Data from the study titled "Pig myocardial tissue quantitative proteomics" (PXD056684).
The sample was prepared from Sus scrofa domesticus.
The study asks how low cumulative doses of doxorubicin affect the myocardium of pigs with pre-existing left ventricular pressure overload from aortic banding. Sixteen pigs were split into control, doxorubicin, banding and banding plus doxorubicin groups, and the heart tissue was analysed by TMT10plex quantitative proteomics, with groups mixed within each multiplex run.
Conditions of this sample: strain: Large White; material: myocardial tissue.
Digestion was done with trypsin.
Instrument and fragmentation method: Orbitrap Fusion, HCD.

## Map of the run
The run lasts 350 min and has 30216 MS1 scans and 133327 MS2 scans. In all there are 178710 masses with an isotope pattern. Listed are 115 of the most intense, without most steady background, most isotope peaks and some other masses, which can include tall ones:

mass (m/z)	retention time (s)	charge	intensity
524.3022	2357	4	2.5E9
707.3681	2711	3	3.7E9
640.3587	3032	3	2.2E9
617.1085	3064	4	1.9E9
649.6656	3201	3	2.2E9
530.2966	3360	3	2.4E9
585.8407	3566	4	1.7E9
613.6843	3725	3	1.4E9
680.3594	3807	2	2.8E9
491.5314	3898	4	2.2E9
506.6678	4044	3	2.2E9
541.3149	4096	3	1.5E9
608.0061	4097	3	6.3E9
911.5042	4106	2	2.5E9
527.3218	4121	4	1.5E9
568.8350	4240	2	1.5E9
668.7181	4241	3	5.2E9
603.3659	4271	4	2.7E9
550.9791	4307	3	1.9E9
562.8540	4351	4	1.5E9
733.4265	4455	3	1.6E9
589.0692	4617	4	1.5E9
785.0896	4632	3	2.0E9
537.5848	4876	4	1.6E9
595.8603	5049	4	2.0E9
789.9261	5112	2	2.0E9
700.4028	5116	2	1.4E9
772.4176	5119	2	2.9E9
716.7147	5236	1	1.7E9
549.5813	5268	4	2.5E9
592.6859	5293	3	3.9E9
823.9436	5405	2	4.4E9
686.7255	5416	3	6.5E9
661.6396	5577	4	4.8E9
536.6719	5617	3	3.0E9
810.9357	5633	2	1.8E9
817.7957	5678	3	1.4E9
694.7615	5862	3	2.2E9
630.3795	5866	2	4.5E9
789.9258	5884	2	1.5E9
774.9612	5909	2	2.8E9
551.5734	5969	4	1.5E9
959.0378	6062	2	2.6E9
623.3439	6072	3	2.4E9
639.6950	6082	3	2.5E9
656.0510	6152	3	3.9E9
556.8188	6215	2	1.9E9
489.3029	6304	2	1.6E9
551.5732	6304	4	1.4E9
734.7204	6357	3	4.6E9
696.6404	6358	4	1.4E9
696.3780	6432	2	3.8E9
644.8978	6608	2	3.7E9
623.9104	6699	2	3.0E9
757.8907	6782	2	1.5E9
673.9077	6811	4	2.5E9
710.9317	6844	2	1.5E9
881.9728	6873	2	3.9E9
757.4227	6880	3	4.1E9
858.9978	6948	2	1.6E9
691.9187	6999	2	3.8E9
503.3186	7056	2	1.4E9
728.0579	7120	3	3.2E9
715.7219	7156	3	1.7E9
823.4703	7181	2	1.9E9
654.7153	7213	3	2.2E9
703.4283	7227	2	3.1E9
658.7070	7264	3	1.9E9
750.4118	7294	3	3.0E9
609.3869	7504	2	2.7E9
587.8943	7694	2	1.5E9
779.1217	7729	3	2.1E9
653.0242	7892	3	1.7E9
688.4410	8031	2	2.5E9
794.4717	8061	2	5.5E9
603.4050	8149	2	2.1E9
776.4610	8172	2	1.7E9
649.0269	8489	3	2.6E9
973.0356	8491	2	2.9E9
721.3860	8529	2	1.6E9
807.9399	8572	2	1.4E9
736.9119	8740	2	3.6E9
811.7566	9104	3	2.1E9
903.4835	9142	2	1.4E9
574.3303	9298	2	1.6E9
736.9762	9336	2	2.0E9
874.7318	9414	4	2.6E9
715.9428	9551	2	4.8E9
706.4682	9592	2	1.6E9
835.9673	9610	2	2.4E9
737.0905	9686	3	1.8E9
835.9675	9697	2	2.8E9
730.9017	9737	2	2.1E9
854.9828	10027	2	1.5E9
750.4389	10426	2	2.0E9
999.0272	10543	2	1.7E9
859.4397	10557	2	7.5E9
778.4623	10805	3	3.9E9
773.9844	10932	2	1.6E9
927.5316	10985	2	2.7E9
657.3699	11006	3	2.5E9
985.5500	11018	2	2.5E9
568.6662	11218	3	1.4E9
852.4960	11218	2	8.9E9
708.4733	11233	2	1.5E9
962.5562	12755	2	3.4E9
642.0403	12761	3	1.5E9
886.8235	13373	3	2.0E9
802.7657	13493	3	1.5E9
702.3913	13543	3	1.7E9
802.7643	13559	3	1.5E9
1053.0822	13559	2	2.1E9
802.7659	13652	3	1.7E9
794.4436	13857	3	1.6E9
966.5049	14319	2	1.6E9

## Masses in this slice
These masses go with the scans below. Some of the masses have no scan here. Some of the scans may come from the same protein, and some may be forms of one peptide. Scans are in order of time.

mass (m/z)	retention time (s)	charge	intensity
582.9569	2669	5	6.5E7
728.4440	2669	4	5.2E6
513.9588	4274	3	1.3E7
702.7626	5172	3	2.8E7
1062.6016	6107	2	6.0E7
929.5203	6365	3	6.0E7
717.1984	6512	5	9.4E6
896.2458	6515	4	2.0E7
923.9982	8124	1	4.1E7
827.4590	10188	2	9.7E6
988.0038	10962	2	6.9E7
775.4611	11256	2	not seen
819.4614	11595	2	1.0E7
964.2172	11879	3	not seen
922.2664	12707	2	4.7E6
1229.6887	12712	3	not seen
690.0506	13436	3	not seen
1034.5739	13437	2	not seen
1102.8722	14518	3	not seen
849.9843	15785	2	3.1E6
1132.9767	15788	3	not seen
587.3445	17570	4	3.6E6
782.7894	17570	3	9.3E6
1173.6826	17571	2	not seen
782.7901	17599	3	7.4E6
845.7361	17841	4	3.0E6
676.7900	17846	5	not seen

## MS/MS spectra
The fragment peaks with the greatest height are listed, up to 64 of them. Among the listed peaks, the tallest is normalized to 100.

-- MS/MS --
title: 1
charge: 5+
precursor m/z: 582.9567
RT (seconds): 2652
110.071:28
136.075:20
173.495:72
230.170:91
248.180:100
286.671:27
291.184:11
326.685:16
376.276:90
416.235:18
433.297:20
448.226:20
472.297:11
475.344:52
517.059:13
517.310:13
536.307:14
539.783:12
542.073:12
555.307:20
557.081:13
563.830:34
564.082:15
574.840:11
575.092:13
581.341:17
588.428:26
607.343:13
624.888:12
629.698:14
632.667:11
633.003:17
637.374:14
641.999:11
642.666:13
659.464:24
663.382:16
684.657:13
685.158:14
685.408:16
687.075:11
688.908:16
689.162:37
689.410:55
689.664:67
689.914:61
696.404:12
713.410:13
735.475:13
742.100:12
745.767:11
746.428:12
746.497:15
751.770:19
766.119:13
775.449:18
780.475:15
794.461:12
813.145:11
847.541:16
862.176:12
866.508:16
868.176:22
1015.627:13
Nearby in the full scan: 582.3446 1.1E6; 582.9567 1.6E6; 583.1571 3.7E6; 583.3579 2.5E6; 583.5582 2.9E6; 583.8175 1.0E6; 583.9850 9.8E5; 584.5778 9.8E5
Fragment assignments:
- 230.170: tag ion
- 376.276: y1
- 475.344: y2
- 286.671: b3 2+
- 588.428: y3
- 659.464: y4
- 555.307: b3-NH3
- 416.235: b2
- 847.541: y6
- 326.685: b4-NH3 2+
- 746.497: y5
- 780.475: y17 3+
- 735.475: y10 2+
- 1015.627: y8
Hits:
#1 [TMT6plex]-ADRPATGEGK[TMT6plex]PK[TMT6plex]PATSALVK[TMT6plex]	0.99
Protein: a variant or close relative of MICOS complex subunit MIC60 (A0A8D1CJT5)

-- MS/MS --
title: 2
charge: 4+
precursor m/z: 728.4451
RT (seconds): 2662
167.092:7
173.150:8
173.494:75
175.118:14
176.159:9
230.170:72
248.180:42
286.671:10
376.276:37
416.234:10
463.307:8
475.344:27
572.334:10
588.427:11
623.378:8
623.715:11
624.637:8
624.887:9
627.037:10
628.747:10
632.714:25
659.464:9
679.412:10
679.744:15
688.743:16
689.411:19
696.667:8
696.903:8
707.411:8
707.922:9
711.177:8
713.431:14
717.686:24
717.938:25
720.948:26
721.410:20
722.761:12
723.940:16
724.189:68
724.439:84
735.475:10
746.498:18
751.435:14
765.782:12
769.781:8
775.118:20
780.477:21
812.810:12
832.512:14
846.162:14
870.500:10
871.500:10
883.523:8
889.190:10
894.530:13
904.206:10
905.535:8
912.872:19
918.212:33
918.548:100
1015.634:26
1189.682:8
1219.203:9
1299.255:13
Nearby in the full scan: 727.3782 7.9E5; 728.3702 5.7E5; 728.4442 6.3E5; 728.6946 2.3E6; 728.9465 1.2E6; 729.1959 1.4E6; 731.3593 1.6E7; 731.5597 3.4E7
Same neutral mass as scan 1, in a different charge state and at about the same time. Shared peaks include that scan's y1, y2, y3, y4, y5, y8, y10 2+ and y17 3+.
Fragment assignments:
- 724.439: p-NH3 4+ M+1
- 230.170: tag ion
- 724.189: p-NH3 4+
- 376.276: y1
- 475.344: y2
- 1015.634: y8
- 632.714: b12 3+
- 780.477: y17 3+
- 721.410: b10 2+
- 775.118: b17 3+
- 746.498: y5
- 723.940: p-H2O 4+
- 688.743: b14 3+
- 832.512: y18 3+
- 751.435: b16 3+
- 812.810: b18 3+
- 588.427: y3
- 572.334: b3
- 416.234: b2
- 735.475: y10 2+
- 628.747: y12 3+
- 286.671: b3 2+
- 659.464: y4
- 624.887: y18 4+ M+1
- 624.637: y18 4+
Hits:
#1 [TMT6plex]-ADRPATGEGK[TMT6plex]PK[TMT6plex]PATSALVK[TMT6plex]	0.99
Protein: a variant or close relative of MICOS complex subunit MIC60 (A0A8D1CJT5)

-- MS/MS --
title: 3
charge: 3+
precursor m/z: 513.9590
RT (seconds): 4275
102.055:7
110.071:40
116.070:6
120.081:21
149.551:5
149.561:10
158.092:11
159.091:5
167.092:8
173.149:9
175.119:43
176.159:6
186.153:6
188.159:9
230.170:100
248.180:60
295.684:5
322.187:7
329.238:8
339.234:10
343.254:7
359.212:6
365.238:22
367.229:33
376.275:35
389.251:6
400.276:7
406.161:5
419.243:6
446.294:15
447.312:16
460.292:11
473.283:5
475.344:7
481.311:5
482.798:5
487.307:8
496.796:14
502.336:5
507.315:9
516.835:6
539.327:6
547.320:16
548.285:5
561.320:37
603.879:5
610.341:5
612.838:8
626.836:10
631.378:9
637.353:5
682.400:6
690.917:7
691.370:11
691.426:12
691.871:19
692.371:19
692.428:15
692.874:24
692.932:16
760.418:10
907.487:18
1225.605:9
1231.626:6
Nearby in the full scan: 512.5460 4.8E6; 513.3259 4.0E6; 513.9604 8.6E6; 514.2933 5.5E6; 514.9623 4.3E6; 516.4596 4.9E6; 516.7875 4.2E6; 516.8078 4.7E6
Fragment assignments:
- 230.170: tag ion
- 175.119: y1
- 561.320: b5 2+
- 120.081: imm. F
- 496.796: b4 2+
- 158.092: y1-NH3
- 626.836: b6 2+
- 102.055: imm. E
- 419.243: y3
- 359.212: b1
- 548.285: y4
Hits:
#1 [TMT6plex]-EK[TMT6plex]FEEMIR	0.99
Protein: T-complex protein 1 subunit epsilon (A0A8D1CTH2)

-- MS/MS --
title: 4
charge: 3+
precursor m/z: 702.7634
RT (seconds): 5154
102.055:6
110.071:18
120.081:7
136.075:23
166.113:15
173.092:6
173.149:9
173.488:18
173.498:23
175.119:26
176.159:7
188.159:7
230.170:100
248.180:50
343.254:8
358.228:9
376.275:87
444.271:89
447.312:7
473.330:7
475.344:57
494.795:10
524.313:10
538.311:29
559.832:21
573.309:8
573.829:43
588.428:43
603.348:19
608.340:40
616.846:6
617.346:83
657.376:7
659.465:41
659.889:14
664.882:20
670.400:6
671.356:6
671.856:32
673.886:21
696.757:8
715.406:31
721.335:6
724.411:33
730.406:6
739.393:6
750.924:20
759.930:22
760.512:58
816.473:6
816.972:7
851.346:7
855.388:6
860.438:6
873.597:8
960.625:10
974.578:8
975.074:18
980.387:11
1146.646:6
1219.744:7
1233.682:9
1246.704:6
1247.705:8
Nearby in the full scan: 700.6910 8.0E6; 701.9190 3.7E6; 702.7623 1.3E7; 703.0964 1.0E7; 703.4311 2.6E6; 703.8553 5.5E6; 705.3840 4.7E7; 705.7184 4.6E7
Fragment assignments:
- 230.170: tag ion
- 444.271: b4 2+
- 376.275: y1
- 617.346: b8 2+
- 760.512: y5
- 475.344: y2
- 573.829: b7 2+
- 588.428: y3
- 659.465: y4
- 608.340: b8-H2O 2+
- 724.411: b10 2+
- 715.406: b10-H2O 2+
- 538.311: b6 2+
- 759.930: b11 2+
- 673.886: b9 2+
- 664.882: b9-H2O 2+
- 750.924: b11-H2O 2+
- 494.795: b5 2+
- 960.625: y7
- 1233.682: b8
- 358.228: b1
- 696.757: p-H2O 3+
- 873.597: y6
- 816.972: b12 2+ M+1
- 1219.744: y10
- 816.473: b12 2+
- 1146.646: b7
- 173.092: int(TA)
Hits:
#1 [TMT6plex]-QK[TMT6plex]GDTSASITALVK[TMT6plex]	0.99
Protein: a variant or close relative of MICOS complex subunit MIC60 (A0A8D1CJT5)

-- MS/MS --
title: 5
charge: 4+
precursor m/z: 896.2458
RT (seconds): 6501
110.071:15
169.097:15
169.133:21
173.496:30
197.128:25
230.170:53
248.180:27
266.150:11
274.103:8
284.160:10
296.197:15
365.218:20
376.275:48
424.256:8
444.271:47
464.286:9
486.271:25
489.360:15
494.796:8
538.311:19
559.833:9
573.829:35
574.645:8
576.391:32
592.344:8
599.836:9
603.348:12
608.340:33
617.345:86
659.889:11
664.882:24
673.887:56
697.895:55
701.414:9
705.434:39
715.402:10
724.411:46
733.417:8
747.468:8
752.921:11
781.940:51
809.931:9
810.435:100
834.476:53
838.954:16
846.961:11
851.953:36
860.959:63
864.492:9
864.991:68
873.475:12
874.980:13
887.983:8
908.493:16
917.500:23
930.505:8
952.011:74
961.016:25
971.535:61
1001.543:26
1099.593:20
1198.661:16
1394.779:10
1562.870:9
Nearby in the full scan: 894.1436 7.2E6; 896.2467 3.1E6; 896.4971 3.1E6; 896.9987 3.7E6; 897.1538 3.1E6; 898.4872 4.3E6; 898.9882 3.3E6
Fragment assignments:
- 810.435: b12 2+
- 617.345: b8 2+
- 952.011: b15-H2O 2+
- 860.959: b13 2+
- 971.535: y6
- 673.887: b9 2+
- 697.895: y10 2+
- 834.476: y5
- 230.170: tag ion
- 781.940: y12 2+
- 376.275: y1
- 444.271: b4 2+
- 724.411: b10 2+
- 705.434: y4
- 851.953: b13-H2O 2+
- 573.829: b7 2+
- 608.340: b8-H2O 2+
- 576.391: y3
- 1001.543: b16-H2O 2+
- 486.271: y6 2+
- 197.128: int(VP)
- 961.016: b15 2+
- 664.882: b9-H2O 2+
- 917.500: b14 2+
- 169.133: int(VP-CO)
- 365.218: int(VPAP)
- 1099.593: y7
- 538.311: b6 2+
- 1198.661: y8
- 908.493: b14-H2O 2+
- 110.071: imm. H
- 296.197: int(PVV)
- 169.097: int(PA)
- 489.360: y2
- 266.150: int(PAP)
- 752.921: b11 2+
- 284.160: int(SVP)
- 715.402: b10-H2O 2+
- 1394.779: y10
- 599.836: y8 2+
- 464.286: int(PAPVV)
- 1562.870: y12
- 494.796: b5 2+
- 733.417: y11 2+
- 274.103: int(GDT)
- 424.256: int(PVVQ)
- 592.344: int(PAPVVQ)
Hits:
#1 [TMT6plex]-QK[TMT6plex]GDTSASITGDTLSVPAPVVQHEESIK[TMT6plex]	0.99
Protein: MICOS complex subunit MIC60 (A0A8D1CJT5)

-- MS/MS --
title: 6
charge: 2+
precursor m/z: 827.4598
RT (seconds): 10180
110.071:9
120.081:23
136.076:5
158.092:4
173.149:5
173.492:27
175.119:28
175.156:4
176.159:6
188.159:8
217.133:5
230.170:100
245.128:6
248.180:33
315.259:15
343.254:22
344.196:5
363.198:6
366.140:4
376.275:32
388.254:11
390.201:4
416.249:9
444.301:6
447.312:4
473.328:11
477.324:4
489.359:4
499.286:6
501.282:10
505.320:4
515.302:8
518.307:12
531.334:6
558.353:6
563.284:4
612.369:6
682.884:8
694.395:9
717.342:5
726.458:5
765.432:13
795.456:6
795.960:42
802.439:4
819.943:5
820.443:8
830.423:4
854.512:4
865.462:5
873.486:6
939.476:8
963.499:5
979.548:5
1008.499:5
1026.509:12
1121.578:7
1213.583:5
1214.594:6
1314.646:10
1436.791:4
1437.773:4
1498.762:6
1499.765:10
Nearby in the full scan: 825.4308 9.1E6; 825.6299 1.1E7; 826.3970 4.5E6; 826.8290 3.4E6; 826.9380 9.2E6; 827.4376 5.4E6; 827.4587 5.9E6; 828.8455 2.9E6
Fragment assignments:
- 230.170: tag ion
- 376.275: y1
- 388.254: a1
- 416.249: b1
- 612.369: b3-CH4SO
- 795.456: p-CH4SO 2+
- 499.286: b2-CH4SO
- 865.462: y5
- 477.324: y2
- 563.284: b2
Hits:
#1 [TMT6plex]-WM[Oxidation]IIQEMTK[TMT6plex]	0.90
Protein: NADH-ubiquinone oxidoreductase chain 2 (MT-ND2, O79875)

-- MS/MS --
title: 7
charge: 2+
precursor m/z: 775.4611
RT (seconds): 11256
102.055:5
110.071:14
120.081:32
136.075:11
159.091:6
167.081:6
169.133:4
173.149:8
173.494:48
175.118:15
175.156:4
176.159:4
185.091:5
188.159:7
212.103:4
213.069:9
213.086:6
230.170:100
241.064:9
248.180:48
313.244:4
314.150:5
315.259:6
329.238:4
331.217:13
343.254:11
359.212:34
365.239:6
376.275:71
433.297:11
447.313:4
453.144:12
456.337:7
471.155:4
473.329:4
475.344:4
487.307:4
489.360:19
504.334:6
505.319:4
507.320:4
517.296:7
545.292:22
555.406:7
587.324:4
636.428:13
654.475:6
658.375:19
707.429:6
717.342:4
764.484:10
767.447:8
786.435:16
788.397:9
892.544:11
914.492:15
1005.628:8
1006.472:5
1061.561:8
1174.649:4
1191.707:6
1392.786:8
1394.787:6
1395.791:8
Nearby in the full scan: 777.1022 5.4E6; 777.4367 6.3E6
Fragment assignments:
- 230.170: tag ion
- 376.275: y1
- 359.212: b1
- 120.081: imm. F
- 545.292: b2
- 489.360: y2
- 658.375: b3
- 786.435: b4
- 914.492: b5
- 331.217: a1
- 636.428: y3
- 892.544: y5
- 764.484: y4
- 1005.628: y6
- 1061.561: b6
- 517.296: a2
- 1191.707: y7
- 159.091: imm. W
- 102.055: imm. E
- 1174.649: b7
Hits:
#1 [TMT6plex]-EWLQQFIK[TMT6plex]	0.99
Protein: Ethylmalonyl-CoA decarboxylase (ECHDC1, A0A4X1UC77)

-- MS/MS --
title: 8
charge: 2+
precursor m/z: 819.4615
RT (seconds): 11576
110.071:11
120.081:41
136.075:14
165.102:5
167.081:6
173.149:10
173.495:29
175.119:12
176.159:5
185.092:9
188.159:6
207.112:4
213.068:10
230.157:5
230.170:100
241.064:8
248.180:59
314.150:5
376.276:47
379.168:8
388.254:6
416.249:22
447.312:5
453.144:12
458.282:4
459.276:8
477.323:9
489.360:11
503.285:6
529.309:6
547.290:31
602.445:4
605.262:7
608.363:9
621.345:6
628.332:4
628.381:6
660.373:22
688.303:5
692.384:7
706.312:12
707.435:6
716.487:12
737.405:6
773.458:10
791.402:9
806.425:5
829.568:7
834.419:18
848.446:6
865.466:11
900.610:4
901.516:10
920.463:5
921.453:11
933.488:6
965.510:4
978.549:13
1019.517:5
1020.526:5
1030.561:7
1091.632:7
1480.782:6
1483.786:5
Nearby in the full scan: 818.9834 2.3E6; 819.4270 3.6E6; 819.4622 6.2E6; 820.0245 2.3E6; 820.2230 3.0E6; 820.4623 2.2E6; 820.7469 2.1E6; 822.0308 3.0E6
Compared with scan 6, this peptide measures about 16.00 Da lighter. Recurring here: scan 6's b1, y1, y2 and y5. Moved by the same mass: scan 6's b2 to 547.290.
Fragment assignments:
- 230.170: tag ion
- 376.276: y1
- 547.290: b2
- 416.249: b1
- 660.373: b3
- 978.549: y6
- 865.466: y5
- 773.458: b4
- 901.516: b5
- 608.363: y3
- 477.323: y2
- 1091.632: y7
- 1030.561: b6
- 848.446: y5-NH3
- 388.254: a1
- 737.405: y4
Hits:
#1 [TMT6plex]-WMIIQEMTK[TMT6plex]	0.99
Protein: NADH-ubiquinone oxidoreductase chain 2 (MT-ND2, O79875)

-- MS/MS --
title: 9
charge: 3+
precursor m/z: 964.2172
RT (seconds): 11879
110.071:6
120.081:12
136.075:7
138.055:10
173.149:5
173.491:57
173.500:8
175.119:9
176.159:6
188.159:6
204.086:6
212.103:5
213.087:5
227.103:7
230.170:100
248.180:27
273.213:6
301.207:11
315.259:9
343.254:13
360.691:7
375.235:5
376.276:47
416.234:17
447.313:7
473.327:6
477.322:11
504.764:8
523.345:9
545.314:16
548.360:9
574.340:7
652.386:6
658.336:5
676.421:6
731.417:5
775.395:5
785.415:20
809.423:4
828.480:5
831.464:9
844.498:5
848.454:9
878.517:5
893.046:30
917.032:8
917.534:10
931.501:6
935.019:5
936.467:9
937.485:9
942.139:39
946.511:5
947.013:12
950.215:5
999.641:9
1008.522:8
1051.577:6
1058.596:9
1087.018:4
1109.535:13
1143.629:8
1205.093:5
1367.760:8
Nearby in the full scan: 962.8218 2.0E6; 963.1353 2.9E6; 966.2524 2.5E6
Fragment assignments:
- 230.170: tag ion
- 376.276: y1
- 545.314: b3
- 343.254: b1
- 917.534: y12 2+ M+1
- 548.360: y3
- 999.641: y7
- 1058.596: b8
- 831.464: b11 2+
- 315.259: a1
- 917.032: y12 2+
- 447.313: y2
- 574.340: int(K[TMT6plex]DT)
- 1051.577: b15 2+
- 676.421: y4
- 731.417: b5
- 844.498: b6
- 946.511: b13 2+
Hits:
#1 [TMT6plex]-ISDSVLVDMK[TMT6plex]DTEPLIQTAK[TMT6plex]	0.99
Protein: T-complex protein 1 subunit epsilon (A0A8D1CTH2)

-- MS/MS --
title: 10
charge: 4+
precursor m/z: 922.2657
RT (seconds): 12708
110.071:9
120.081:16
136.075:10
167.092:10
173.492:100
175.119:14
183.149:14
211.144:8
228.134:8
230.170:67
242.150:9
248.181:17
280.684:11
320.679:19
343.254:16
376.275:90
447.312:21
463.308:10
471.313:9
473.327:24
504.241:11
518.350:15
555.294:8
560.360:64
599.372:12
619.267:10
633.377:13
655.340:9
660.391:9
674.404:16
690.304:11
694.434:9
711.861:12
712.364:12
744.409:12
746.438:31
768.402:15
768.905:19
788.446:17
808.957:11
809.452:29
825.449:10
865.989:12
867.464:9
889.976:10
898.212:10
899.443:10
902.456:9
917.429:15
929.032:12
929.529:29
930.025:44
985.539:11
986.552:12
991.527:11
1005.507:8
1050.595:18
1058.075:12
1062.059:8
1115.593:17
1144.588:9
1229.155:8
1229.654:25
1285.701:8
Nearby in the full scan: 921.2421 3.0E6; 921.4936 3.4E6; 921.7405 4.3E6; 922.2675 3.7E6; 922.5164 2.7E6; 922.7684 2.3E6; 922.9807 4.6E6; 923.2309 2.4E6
Fragment assignments:
- 376.275: y1
- 230.170: tag ion
- 560.360: y3
- 930.025: b13 2+ M+2
- 746.438: b4
- 929.529: b13 2+ M+1
- 1229.654: b19 2+ M+1
- 788.446: y5
- 1115.593: b16 2+
- 674.404: y4
- 343.254: b1
- 120.081: imm. F
- 744.409: int(QK[TMT6plex]EE)
- 1058.075: b15 2+
- 929.032: b13 2+
- 599.372: b3
- 280.684: y3 2+
- 463.308: y2
- 471.313: b2
- 1229.155: b19 2+
- 228.134: int(GLG)
- 1285.701: b20 2+
Hits:
#1 [TMT6plex]-LQQFPGGSVDLQK[TMT6plex]EEN[Deamidated]GLGILTLNNPSK[TMT6plex] at M+1	0.90
Protein: Ethylmalonyl-CoA decarboxylase (ECHDC1, A0A4X1UC77)

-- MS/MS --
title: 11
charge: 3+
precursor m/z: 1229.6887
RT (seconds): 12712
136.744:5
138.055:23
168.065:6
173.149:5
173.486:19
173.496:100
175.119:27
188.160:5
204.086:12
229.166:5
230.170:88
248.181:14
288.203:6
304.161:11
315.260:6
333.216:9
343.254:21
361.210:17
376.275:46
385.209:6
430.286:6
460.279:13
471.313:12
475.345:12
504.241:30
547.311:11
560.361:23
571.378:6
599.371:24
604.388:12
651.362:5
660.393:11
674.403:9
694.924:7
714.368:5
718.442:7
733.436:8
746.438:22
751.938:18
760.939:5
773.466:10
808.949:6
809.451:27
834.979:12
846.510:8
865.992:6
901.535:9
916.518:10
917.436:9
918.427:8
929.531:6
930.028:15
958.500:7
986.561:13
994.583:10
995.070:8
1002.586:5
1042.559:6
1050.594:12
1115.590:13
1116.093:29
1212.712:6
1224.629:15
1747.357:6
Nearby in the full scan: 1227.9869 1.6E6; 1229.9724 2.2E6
Fragment assignments:
- 230.170: tag ion
- 376.275: y1
- 1116.093: b16 2+ M+1
- 599.371: b3
- 560.361: y3
- 746.438: b4
- 343.254: b1
- 1115.590: b16 2+
- 471.313: b2
- 901.535: y6
- 674.403: y4
- 718.442: a4
- 571.378: a3
- 315.260: a1
- 1002.586: y7
Hits:
#1 [TMT6plex]-LQQFPGGSVDLQK[TMT6plex]EEN[Deamidated]GLGILTLNNPSK[TMT6plex] at M+2	0.70
#2 [TMT6plex]-LQQFPGGSVDLQ[Deamidated]K[TMT6plex]EENGLGILTLNNPSK[TMT6plex] at M+2	0.20
Protein: Ethylmalonyl-CoA decarboxylase (ECHDC1, A0A4X1UC77)

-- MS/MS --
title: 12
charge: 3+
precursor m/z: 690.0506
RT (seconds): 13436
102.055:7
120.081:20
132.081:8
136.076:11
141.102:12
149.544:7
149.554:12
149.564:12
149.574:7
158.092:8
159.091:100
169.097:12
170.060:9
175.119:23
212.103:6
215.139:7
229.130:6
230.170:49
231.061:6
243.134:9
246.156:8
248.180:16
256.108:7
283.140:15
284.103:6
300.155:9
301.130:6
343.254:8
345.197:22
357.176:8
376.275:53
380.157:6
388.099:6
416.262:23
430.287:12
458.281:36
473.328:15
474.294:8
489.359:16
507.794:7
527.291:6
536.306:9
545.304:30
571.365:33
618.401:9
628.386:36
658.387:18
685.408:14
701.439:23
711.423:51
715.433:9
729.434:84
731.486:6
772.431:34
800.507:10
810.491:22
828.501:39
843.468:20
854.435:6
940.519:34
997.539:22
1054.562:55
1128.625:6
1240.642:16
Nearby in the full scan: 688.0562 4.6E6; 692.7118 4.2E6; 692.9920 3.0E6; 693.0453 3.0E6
Fragment assignments:
- 159.091: imm. W
- 729.434: b5
- 1054.562: y11
- 711.423: b5-H2O
- 230.170: tag ion
- 828.501: b6
- 628.386: b4
- 458.281: b2
- 940.519: y9
- 772.431: y7
- 571.365: b3
- 545.304: y5
- 175.119: y1
- 416.262: y4
- 701.439: a5
- 345.197: b1
- 997.539: y10
- 810.491: b6-H2O
- 843.468: y8
- 658.387: y6
- 1240.642: y12
- 283.140: int(PAN)
- 169.097: int(PA)
- 430.287: a2
- 141.102: int(PA-CO)
- 800.507: a6
- 300.155: int(EAV)
- 243.134: int(LE)
- 158.092: y1-NH3
- 357.176: int(NLE)
- 246.156: y2
- 102.055: imm. E
- 215.139: int(LE-CO)
- 1128.625: b9
- 301.130: int(WGG)
- 527.291: y5-H2O
- 212.103: int(GGP)
- 229.130: y2-NH3
Hits:
#1 [TMT6plex]-DLLGTVWGGPANLEAVAR	0.99
Protein: Ethylmalonyl-CoA decarboxylase (ECHDC1, A0A4X1UC77)

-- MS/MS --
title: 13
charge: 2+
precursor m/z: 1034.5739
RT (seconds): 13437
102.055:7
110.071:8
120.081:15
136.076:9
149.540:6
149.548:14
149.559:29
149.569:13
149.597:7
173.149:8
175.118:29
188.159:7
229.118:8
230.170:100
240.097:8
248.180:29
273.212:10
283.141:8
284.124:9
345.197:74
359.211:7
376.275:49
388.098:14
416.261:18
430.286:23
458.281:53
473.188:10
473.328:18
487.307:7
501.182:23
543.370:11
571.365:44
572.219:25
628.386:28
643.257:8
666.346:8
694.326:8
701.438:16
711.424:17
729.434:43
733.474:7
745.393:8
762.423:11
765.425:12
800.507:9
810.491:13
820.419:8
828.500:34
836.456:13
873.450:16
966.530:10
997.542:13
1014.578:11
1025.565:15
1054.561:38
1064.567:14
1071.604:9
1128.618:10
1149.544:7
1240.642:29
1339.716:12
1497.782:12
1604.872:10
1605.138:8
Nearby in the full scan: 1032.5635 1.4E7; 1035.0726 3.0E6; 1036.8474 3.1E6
The same neutral mass as scan 12, in a different charge state and at about the same time. Shared peaks include scan 12's b5, b6, b9, y1, y4, y10, y11 and y12.
Fragment assignments:
- 230.170: tag ion
- 345.197: b1
- 458.281: b2
- 571.365: b3
- 729.434: b5
- 1054.561: y11
- 828.500: b6
- 175.118: y1
- 1240.642: y12
- 628.386: b4
- 430.286: a2
- 416.261: y4
- 711.424: b5-H2O
- 701.438: a5
- 1025.565: p-H2O 2+
- 810.491: b6-H2O
- 997.542: y10
- 1339.716: y13
- 1497.782: y15
- 543.370: a3
- 1014.578: b7
- 1128.618: b9
- 1071.604: b8
- 800.507: a6
- 283.141: int(PAN)
- 102.055: imm. E
Hits:
#1 [TMT6plex]-DLLGTVWGGPANLEAVAR	0.99
Protein: Ethylmalonyl-CoA decarboxylase (ECHDC1, A0A4X1UC77)

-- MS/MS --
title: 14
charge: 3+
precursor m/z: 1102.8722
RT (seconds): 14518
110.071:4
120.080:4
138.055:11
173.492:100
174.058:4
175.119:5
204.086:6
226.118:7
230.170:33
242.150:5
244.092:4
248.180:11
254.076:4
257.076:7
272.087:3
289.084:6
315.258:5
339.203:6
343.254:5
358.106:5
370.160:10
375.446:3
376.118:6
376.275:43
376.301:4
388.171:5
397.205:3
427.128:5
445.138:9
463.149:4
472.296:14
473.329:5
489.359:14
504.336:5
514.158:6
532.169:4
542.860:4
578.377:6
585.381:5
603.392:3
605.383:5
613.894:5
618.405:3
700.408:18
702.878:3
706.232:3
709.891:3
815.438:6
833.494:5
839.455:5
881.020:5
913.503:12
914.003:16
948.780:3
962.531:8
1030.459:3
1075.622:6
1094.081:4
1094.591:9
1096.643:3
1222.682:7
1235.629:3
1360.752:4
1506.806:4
Fragment assignments:
- 376.275: y1
- 230.170: tag ion
- 914.003: y13 2+ M+1
- 913.503: y13 2+
- 445.138: b4-H2O
- 962.531: y6
- 1222.682: y8
- 376.118: b3
- 1075.622: y7
- 289.084: b2
- 339.203: int(PQL)
- 605.383: y3
- 358.106: b3-H2O
- 504.336: y2
- 833.494: y5
- 242.150: int(AGL)
- 532.169: b5-H2O
- 174.058: b1
- 110.071: imm. H
- 120.080: imm. F
- 463.149: b4
- 706.232: b7-H2O
Hits:
#1 [Acetyl]-MDSSSSSSAAGLGSVDPQLQHFIEVETQK[TMT6plex]	0.90
Protein: Mitochondrial import inner membrane translocase subunit (TIMM8A, A0A8D1WU31)
Probable co-eluting peptide: [TMT6plex]-LELDDVTSNMEQIIK[TMT6plex] [z=2] - b2 472.296, y2 489.359, b3 585.381, b4 700.408, b5 815.438, y11 1506.806

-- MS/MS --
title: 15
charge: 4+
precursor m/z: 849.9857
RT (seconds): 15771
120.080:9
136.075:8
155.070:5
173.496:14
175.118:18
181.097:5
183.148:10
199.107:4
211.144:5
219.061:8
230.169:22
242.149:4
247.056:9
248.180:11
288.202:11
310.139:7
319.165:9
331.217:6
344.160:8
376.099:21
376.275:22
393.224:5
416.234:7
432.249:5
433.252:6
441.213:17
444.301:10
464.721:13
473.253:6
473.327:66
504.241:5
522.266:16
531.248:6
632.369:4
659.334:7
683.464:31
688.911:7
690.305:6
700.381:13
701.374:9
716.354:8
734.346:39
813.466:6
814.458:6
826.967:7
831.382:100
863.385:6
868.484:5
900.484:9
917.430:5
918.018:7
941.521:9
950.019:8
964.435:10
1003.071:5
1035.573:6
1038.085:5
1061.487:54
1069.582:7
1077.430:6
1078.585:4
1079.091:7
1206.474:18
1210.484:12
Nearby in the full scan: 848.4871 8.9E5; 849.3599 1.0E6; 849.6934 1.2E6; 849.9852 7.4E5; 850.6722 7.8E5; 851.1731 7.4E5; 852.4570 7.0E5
Fragment assignments:
- 473.327: y2
- 683.464: y4
- 230.169: tag ion
- 376.275: y1
- 444.301: b2
- 900.484: b11 2+
- 120.080: imm. F
- 136.075: imm. Y
- 950.019: b12 2+
- 826.967: b10 2+
- 1079.091: b15 2+ M+1
- 688.911: b8 2+
- 1069.582: b15-H2O 2+
- 331.217: b1
- 632.369: b7 2+
- 1078.585: b15 2+
Hits:
#1 [TMT6plex]-TIPYSDK[TMT6plex]LFEM[Oxidation]VLGSPPYTVPLPK[TMT6plex] at M+1	0.90
Protein: MICOS complex subunit MIC60 (A0A8D1CJT5)

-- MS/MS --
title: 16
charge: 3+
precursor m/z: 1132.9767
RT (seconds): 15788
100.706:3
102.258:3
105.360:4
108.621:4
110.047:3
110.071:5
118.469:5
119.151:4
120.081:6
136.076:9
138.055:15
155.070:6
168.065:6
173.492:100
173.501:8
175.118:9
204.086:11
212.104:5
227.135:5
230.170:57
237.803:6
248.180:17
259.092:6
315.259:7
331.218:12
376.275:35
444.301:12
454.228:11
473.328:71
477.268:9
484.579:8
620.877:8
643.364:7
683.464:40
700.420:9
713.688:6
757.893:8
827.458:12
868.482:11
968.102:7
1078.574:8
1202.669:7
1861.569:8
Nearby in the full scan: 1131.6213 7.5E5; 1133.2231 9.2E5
Fragment assignments:
- 473.328: y2
- 230.170: tag ion
- 683.464: y4
- 376.275: y1
- 444.301: b2
- 331.218: b1
- 136.076: imm. Y
- 620.877: y9 2+
- 120.081: imm. F
Hits:
#1 [TMT6plex]-TIPYSDK[TMT6plex]LFEM[Oxidation]VLGSPPYTVPLPK[TMT6plex] at M+1	0.80
#2 [TMT6plex]-TIP[Oxidation]YSDK[TMT6plex]LFEMVLGSPPYTVPLPK[TMT6plex] at M+1	0.10
Localization is not certain.
Protein: MICOS complex subunit MIC60 (A0A8D1CJT5)

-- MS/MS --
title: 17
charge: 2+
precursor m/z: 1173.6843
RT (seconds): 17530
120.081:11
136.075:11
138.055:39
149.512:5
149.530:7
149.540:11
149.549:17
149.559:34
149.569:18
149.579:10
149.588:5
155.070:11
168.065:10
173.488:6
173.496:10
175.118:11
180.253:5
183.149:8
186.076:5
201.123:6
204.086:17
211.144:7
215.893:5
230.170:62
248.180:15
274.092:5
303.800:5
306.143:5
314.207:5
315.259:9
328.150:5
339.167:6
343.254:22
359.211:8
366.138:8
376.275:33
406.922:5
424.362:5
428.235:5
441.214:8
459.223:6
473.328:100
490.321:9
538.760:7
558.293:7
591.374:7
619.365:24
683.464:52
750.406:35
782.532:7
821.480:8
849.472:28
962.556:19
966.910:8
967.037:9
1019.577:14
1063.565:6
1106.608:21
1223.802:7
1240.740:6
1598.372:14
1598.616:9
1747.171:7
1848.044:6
Fragment assignments:
- 473.328: y2
- 230.170: tag ion
- 683.464: y4
- 750.406: b4
- 376.275: y1
- 849.472: b5
- 619.365: b3
- 343.254: b1
- 1106.608: b8
- 962.556: b6
- 1019.577: b7
- 120.081: imm. F
- 136.075: imm. Y
- 490.321: b2
- 315.259: a1
- 183.149: int(PL-CO)
- 821.480: a5
- 558.293: int(PPYTV)
- 211.144: int(PL)
- 782.532: y5
- 591.374: a3
- 1240.740: y9
- 201.123: int(TV)
- 339.167: int(GSPP)
- 459.223: int(PPYT)
Hits:
#1 [TMT6plex]-LFEMVLGSPPYTVPLPK[TMT6plex]	0.99
Protein: MICOS complex subunit MIC60 (A0A8D1CJT5)

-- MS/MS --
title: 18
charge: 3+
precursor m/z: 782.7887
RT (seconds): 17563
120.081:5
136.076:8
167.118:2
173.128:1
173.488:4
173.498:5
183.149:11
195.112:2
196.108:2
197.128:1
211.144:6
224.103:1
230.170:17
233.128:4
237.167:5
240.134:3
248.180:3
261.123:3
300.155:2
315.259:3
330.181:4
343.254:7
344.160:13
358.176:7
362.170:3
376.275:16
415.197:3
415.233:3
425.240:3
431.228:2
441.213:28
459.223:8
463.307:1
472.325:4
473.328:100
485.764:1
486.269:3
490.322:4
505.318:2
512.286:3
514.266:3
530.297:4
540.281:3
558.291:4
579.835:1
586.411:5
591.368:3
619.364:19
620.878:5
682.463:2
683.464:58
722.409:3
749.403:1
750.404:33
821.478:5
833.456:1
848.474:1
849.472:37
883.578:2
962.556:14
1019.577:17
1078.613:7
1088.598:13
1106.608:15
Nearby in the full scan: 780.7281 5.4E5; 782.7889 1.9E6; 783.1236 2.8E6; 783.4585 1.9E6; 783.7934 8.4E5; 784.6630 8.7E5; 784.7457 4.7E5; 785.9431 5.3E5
The same neutral mass as scan 17, at another charge. The peaks in common include scan 17's b4, b5, b6, b7, b8, y1, y2 and y4.
Fragment assignments:
- 473.328: y2
- 683.464: y4
- 849.472: b5
- 750.404: b4
- 619.364: b3
- 1019.577: b7
- 230.170: tag ion
- 376.275: y1
- 1106.608: b8
- 962.556: b6
- 344.160: int(PYT-H2O)
- 1088.598: b8-H2O
- 183.149: int(PL-CO)
- 459.223: int(PPYT)
- 136.076: imm. Y
- 1078.613: a8
- 343.254: b1
- 358.176: int(PPY)
- 211.144: int(PL)
- 586.411: y3
- 821.478: a5
- 620.878: y9 2+
- 237.167: y2 2+
- 120.081: imm. F
- 490.322: b2
- 558.291: int(PPYTV)
- 233.128: int(PY-CO)
- 362.170: int(PYT)
- 722.409: a4
- 315.259: a1
- 261.123: int(PY)
- 591.368: a3
- 883.578: y6
- 195.112: int(PP)
- 167.118: int(PP-CO)
- 197.128: int(VP)
Hits:
#1 [TMT6plex]-LFEMVLGSPPYTVPLPK[TMT6plex]	0.99
Protein: MICOS complex subunit MIC60 (A0A8D1CJT5)

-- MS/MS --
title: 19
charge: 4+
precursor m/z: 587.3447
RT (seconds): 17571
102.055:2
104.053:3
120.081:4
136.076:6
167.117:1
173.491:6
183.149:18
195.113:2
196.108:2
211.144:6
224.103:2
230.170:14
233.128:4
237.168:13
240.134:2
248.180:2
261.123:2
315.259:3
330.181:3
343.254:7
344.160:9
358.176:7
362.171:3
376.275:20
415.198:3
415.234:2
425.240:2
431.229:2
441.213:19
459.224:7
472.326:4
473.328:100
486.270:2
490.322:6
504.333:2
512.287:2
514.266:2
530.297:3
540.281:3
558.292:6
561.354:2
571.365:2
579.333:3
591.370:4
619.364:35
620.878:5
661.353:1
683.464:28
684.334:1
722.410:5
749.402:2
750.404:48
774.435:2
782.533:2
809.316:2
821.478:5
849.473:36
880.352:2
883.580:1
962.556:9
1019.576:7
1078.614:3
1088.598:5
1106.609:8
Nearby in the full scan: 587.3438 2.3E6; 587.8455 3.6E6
Same neutral mass as scan 17, in a different charge state. Recurring here: that scan's b5, b6, b7, b8, y1, y2, y4 and y5.
Fragment assignments:
- 473.328: y2
- 750.404: b4
- 849.473: b5
- 619.364: b3
- 683.464: y4
- 376.275: y1
- 183.149: int(PL-CO)
- 230.170: tag ion
- 237.168: y2 2+
- 344.160: int(PYT-H2O)
- 962.556: b6
- 1106.609: b8
- 1019.576: b7
- 459.224: int(PPYT)
- 358.176: int(PPY)
- 343.254: b1
- 490.322: b2
- 211.144: int(PL)
- 558.292: int(PPYTV)
- 136.076: imm. Y
- 1088.598: b8-H2O
- 620.878: y9 2+
- 722.410: a4
- 821.478: a5
- 233.128: int(PY-CO)
- 120.081: imm. F
- 591.370: a3
- 362.171: int(PYT)
- 1078.614: a8
- 315.259: a1
- 104.053: imm. M
- 261.123: int(PY)
- 782.533: y5
- 195.113: int(PP)
- 102.055: imm. E
- 883.580: y6
- 167.117: int(PP-CO)
Hits:
#1 [TMT6plex]-LFEMVLGSPPYTVPLPK[TMT6plex]	0.99
Protein: MICOS complex subunit MIC60 (A0A8D1CJT5)

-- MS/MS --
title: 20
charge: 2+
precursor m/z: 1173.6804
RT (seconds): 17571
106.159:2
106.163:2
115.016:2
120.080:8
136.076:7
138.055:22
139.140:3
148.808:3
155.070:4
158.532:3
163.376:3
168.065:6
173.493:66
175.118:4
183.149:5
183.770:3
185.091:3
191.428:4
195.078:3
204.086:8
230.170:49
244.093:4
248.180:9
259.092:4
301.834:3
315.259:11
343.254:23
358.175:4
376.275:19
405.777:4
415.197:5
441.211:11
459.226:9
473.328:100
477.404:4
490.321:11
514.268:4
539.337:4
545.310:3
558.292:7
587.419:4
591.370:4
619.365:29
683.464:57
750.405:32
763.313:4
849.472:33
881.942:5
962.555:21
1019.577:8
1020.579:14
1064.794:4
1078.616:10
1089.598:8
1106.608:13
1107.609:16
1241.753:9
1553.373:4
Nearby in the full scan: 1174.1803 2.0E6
The same neutral mass as scan 18, in a different charge state and at about the same time. The peaks in common include scan 18's b4, b5, b6, b7, b8, y1, y2 and y4.
Fragment assignments:
- 473.328: y2
- 683.464: y4
- 230.170: tag ion
- 849.472: b5
- 750.405: b4
- 619.365: b3
- 343.254: b1
- 962.555: b6
- 376.275: y1
- 1107.609: b8 M+1
- 1106.608: b8
- 490.321: b2
- 315.259: a1
- 1078.616: a8
- 459.226: int(PPYT)
- 1019.577: b7
- 120.080: imm. F
- 558.292: int(PPYTV)
- 136.076: imm. Y
- 358.175: int(PPY)
- 591.370: a3
- 185.091: int(SP)
Hits:
#1 [TMT6plex]-LFEMVLGSPPYTVPLPK[TMT6plex]	0.99
Protein: MICOS complex subunit MIC60 (A0A8D1CJT5)

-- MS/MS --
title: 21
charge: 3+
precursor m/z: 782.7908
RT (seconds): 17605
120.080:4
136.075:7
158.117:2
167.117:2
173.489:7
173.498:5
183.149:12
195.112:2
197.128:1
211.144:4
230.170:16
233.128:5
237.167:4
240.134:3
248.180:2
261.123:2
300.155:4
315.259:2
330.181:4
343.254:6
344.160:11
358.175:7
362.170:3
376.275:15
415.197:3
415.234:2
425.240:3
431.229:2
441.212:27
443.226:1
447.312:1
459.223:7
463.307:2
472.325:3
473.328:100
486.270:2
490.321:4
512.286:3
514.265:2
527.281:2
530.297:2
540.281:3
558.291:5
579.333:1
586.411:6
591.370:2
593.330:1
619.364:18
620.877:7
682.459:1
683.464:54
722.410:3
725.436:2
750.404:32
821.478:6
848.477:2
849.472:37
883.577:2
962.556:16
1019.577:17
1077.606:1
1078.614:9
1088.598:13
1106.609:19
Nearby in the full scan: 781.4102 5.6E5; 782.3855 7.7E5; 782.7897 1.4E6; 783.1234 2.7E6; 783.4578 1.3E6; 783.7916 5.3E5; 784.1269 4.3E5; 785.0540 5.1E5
Same neutral mass as scan 19, in a different charge state. Shared peaks include scan 19's b7, b8, y1, y2, y2 2+, y4, y6 and y9 2+.
Fragment assignments:
- 473.328: y2
- 683.464: y4
- 849.472: b5
- 750.404: b4
- 1106.609: b8
- 619.364: b3
- 1019.577: b7
- 962.556: b6
- 230.170: tag ion
- 376.275: y1
- 1088.598: b8-H2O
- 183.149: int(PL-CO)
- 344.160: int(PYT-H2O)
- 1078.614: a8
- 459.223: int(PPYT)
- 136.075: imm. Y
- 620.877: y9 2+
- 358.175: int(PPY)
- 343.254: b1
- 586.411: y3
- 821.478: a5
- 558.291: int(PPYTV)
- 233.128: int(PY-CO)
- 237.167: y2 2+
- 211.144: int(PL)
- 120.080: imm. F
- 490.321: b2
- 722.410: a4
- 362.170: int(PYT)
- 315.259: a1
- 591.370: a3
- 883.577: y6
- 261.123: int(PY)
- 195.112: int(PP)
- 167.117: int(PP-CO)
- 197.128: int(VP)
Hits:
#1 [TMT6plex]-LFEMVLGSPPYTVPLPK[TMT6plex]	0.99
Protein: MICOS complex subunit MIC60 (A0A8D1CJT5)

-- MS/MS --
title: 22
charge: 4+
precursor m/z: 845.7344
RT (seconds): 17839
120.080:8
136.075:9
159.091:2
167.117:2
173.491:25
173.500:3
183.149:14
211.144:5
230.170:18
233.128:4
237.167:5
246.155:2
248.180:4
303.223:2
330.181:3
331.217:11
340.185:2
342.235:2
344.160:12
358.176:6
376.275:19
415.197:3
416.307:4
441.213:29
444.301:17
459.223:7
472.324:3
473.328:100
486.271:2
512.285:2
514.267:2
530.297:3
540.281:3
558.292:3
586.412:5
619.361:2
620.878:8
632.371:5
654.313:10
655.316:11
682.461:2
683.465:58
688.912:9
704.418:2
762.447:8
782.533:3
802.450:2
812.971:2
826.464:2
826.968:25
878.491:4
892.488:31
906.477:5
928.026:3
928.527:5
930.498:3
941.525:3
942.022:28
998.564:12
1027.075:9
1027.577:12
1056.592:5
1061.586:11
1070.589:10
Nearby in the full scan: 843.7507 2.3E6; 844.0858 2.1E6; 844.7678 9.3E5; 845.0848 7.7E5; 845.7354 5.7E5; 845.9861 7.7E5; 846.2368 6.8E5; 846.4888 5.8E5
Relative to scan 17, this peptide measures about 1033.55 Da heavier. Shared peaks include scan 17's y1, y2, y4 and y5.
Fragment assignments:
- 473.328: y2
- 683.465: y4
- 892.488: b11 2+
- 942.022: b12 2+
- 826.968: b10 2+
- 376.275: y1
- 230.170: tag ion
- 444.301: b2
- 183.149: int(IP-CO)
- 1027.577: b14 2+ M+1
- 998.564: b13 2+
- 1061.586: b15-H2O 2+
- 331.217: b1
- 1070.589: b15 2+
- 136.075: imm. Y
- 1027.075: b14 2+
- 688.912: b8 2+
- 762.447: b9 2+
- 120.080: imm. F
- 620.878: y9 2+
- 459.223: int(PPYT)
- 358.176: int(PPY)
- 586.412: y3
- 211.144: int(IP)
- 237.167: y2 2+
- 906.477: b6
- 632.371: b7 2+
- 416.307: a2
- 558.292: int(PPYTV)
- 782.533: y5
- 704.418: b4
- 342.235: y4 2+
- 303.223: a1
Hits:
#1 [TMT6plex]-TIPYSDK[TMT6plex]LFEMVLGSPPYTVPLPK[TMT6plex]	0.99
Protein: MICOS complex subunit MIC60 (A0A8D1CJT5)

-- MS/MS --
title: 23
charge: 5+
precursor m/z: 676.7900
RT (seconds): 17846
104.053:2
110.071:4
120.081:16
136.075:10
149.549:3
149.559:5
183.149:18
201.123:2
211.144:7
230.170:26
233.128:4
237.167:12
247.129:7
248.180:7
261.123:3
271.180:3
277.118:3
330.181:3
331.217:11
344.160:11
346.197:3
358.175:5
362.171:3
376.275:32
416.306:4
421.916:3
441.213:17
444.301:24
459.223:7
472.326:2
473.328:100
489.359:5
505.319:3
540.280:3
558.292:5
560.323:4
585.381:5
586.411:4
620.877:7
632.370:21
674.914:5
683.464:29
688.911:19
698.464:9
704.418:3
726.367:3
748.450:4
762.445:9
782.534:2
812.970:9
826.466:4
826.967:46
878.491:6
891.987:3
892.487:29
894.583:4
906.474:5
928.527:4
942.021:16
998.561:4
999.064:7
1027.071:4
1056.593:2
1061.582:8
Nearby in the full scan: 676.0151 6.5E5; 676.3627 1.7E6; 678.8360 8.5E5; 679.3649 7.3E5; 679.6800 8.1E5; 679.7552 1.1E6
Same neutral mass as scan 22, at another charge and at about the same time. Recurring here: that scan's b14 2+, y1, y2, y2 2+, y3, y4, y5 and y9 2+.
Fragment assignments:
- 473.328: y2
- 826.967: b10 2+
- 376.275: y1
- 892.487: b11 2+
- 683.464: y4
- 230.170: tag ion
- 444.301: b2
- 632.370: b7 2+
- 688.911: b8 2+
- 183.149: int(IP-CO)
- 942.021: b12 2+
- 120.081: imm. F
- 237.167: y2 2+
- 331.217: b1
- 344.160: int(PYT-H2O)
- 136.075: imm. Y
- 762.445: b9 2+
- 1061.582: b15-H2O 2+
- 211.144: int(IP)
- 459.223: int(PPYT)
- 999.064: b13 2+ M+1
- 620.877: y9 2+
- 358.175: int(PPY)
- 906.474: b6
- 558.292: int(PPYTV)
- 998.561: b13 2+
- 233.128: int(PY-CO)
- 1027.071: b14 2+
- 416.306: a2
- 560.323: int(SDK[TMT6plex])
- 586.411: y3
- 362.171: int(PYT)
- 277.118: int(FE)
- 261.123: int(PY)
- 704.418: b4
- 201.123: int(TV)
- 104.053: imm. M
- 782.534: y5
Hits:
#1 [TMT6plex]-TIPYSDK[TMT6plex]LFEMVLGSPPYTVPLPK[TMT6plex]	0.99
Protein: MICOS complex subunit MIC60 (A0A8D1CJT5)

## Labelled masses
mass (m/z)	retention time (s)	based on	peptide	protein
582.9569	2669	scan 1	[TMT6plex]-ADRPATGEGK[TMT6plex]PK[TMT6plex]PATSALVK[TMT6plex]	a variant or close relative of MICOS complex subunit MIC60 (A0A8D1CJT5)
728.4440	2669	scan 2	[TMT6plex]-ADRPATGEGK[TMT6plex]PK[TMT6plex]PATSALVK[TMT6plex]	a variant or close relative of MICOS complex subunit MIC60 (A0A8D1CJT5)
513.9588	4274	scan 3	[TMT6plex]-EK[TMT6plex]FEEMIR	T-complex protein 1 subunit epsilon (A0A8D1CTH2)
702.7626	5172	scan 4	[TMT6plex]-QK[TMT6plex]GDTSASITALVK[TMT6plex]	a variant or close relative of MICOS complex subunit MIC60 (A0A8D1CJT5)
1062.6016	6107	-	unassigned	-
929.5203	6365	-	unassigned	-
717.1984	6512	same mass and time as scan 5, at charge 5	[TMT6plex]-QK[TMT6plex]GDTSASITGDTLSVPAPVVQHEESIK[TMT6plex]	MICOS complex subunit MIC60 (A0A8D1CJT5)
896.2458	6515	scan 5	[TMT6plex]-QK[TMT6plex]GDTSASITGDTLSVPAPVVQHEESIK[TMT6plex]	MICOS complex subunit MIC60 (A0A8D1CJT5)
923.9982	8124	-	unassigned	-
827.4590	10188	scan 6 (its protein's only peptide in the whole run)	[TMT6plex]-WM[Oxidation]IIQEMTK[TMT6plex]	MT-ND2 (rests on one peptide)
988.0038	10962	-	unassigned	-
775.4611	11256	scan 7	[TMT6plex]-EWLQQFIK[TMT6plex]	ECHDC1
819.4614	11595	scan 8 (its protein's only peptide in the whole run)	[TMT6plex]-WMIIQEMTK[TMT6plex]	MT-ND2 (rests on one peptide)
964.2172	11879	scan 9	[TMT6plex]-ISDSVLVDMK[TMT6plex]DTEPLIQTAK[TMT6plex]	T-complex protein 1 subunit epsilon (A0A8D1CTH2)
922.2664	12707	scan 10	[TMT6plex]-LQQFPGGSVDLQK[TMT6plex]EEN[Deamidated]GLGILTLNNPSK[TMT6plex] at M+1	ECHDC1
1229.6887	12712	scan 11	[TMT6plex]-LQQFPGGSVDLQK[TMT6plex]EEN[Deamidated]GLGILTLNNPSK[TMT6plex] at M+2 (uncertain)	ECHDC1
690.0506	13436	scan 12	[TMT6plex]-DLLGTVWGGPANLEAVAR	ECHDC1
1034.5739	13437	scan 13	[TMT6plex]-DLLGTVWGGPANLEAVAR	ECHDC1
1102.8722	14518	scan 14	[Acetyl]-MDSSSSSSAAGLGSVDPQLQHFIEVETQK[TMT6plex]	TIMM8A
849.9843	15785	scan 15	[TMT6plex]-TIPYSDK[TMT6plex]LFEM[Oxidation]VLGSPPYTVPLPK[TMT6plex] at M+1	MICOS complex subunit MIC60 (A0A8D1CJT5)
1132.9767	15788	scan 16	[TMT6plex]-TIPYSDK[TMT6plex]LFEM[Oxidation]VLGSPPYTVPLPK[TMT6plex] at M+1 (site uncertain)	MICOS complex subunit MIC60 (A0A8D1CJT5)
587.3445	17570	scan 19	[TMT6plex]-LFEMVLGSPPYTVPLPK[TMT6plex]	MICOS complex subunit MIC60 (A0A8D1CJT5)
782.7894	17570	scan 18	[TMT6plex]-LFEMVLGSPPYTVPLPK[TMT6plex]	MICOS complex subunit MIC60 (A0A8D1CJT5)
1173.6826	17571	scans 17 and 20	[TMT6plex]-LFEMVLGSPPYTVPLPK[TMT6plex]	MICOS complex subunit MIC60 (A0A8D1CJT5)
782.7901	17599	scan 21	[TMT6plex]-LFEMVLGSPPYTVPLPK[TMT6plex]	MICOS complex subunit MIC60 (A0A8D1CJT5)
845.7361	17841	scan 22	[TMT6plex]-TIPYSDK[TMT6plex]LFEMVLGSPPYTVPLPK[TMT6plex]	MICOS complex subunit MIC60 (A0A8D1CJT5)
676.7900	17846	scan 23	[TMT6plex]-TIPYSDK[TMT6plex]LFEMVLGSPPYTVPLPK[TMT6plex]	MICOS complex subunit MIC60 (A0A8D1CJT5)

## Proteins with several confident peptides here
- Scans 1, 2, 4, 5, 15, 16, 17, 18, 19, 20, 21, 22 and 23: 5 peptides of MICOS complex subunit MIC60 (A0A8D1CJT5) or of its close relatives.
- Scans 3 and 9: 2 peptides of T-complex protein 1 subunit epsilon (A0A8D1CTH2). These scans cover residues 151-170 and 308-315 of its 566 residues.
- Scans 7, 10, 11, 12 and 13: 3 peptides of Ethylmalonyl-CoA decarboxylase (ECHDC1, A0A4X1UC77). These scans cover residues 46-73, 246-253 and 283-300 of its 306 residues.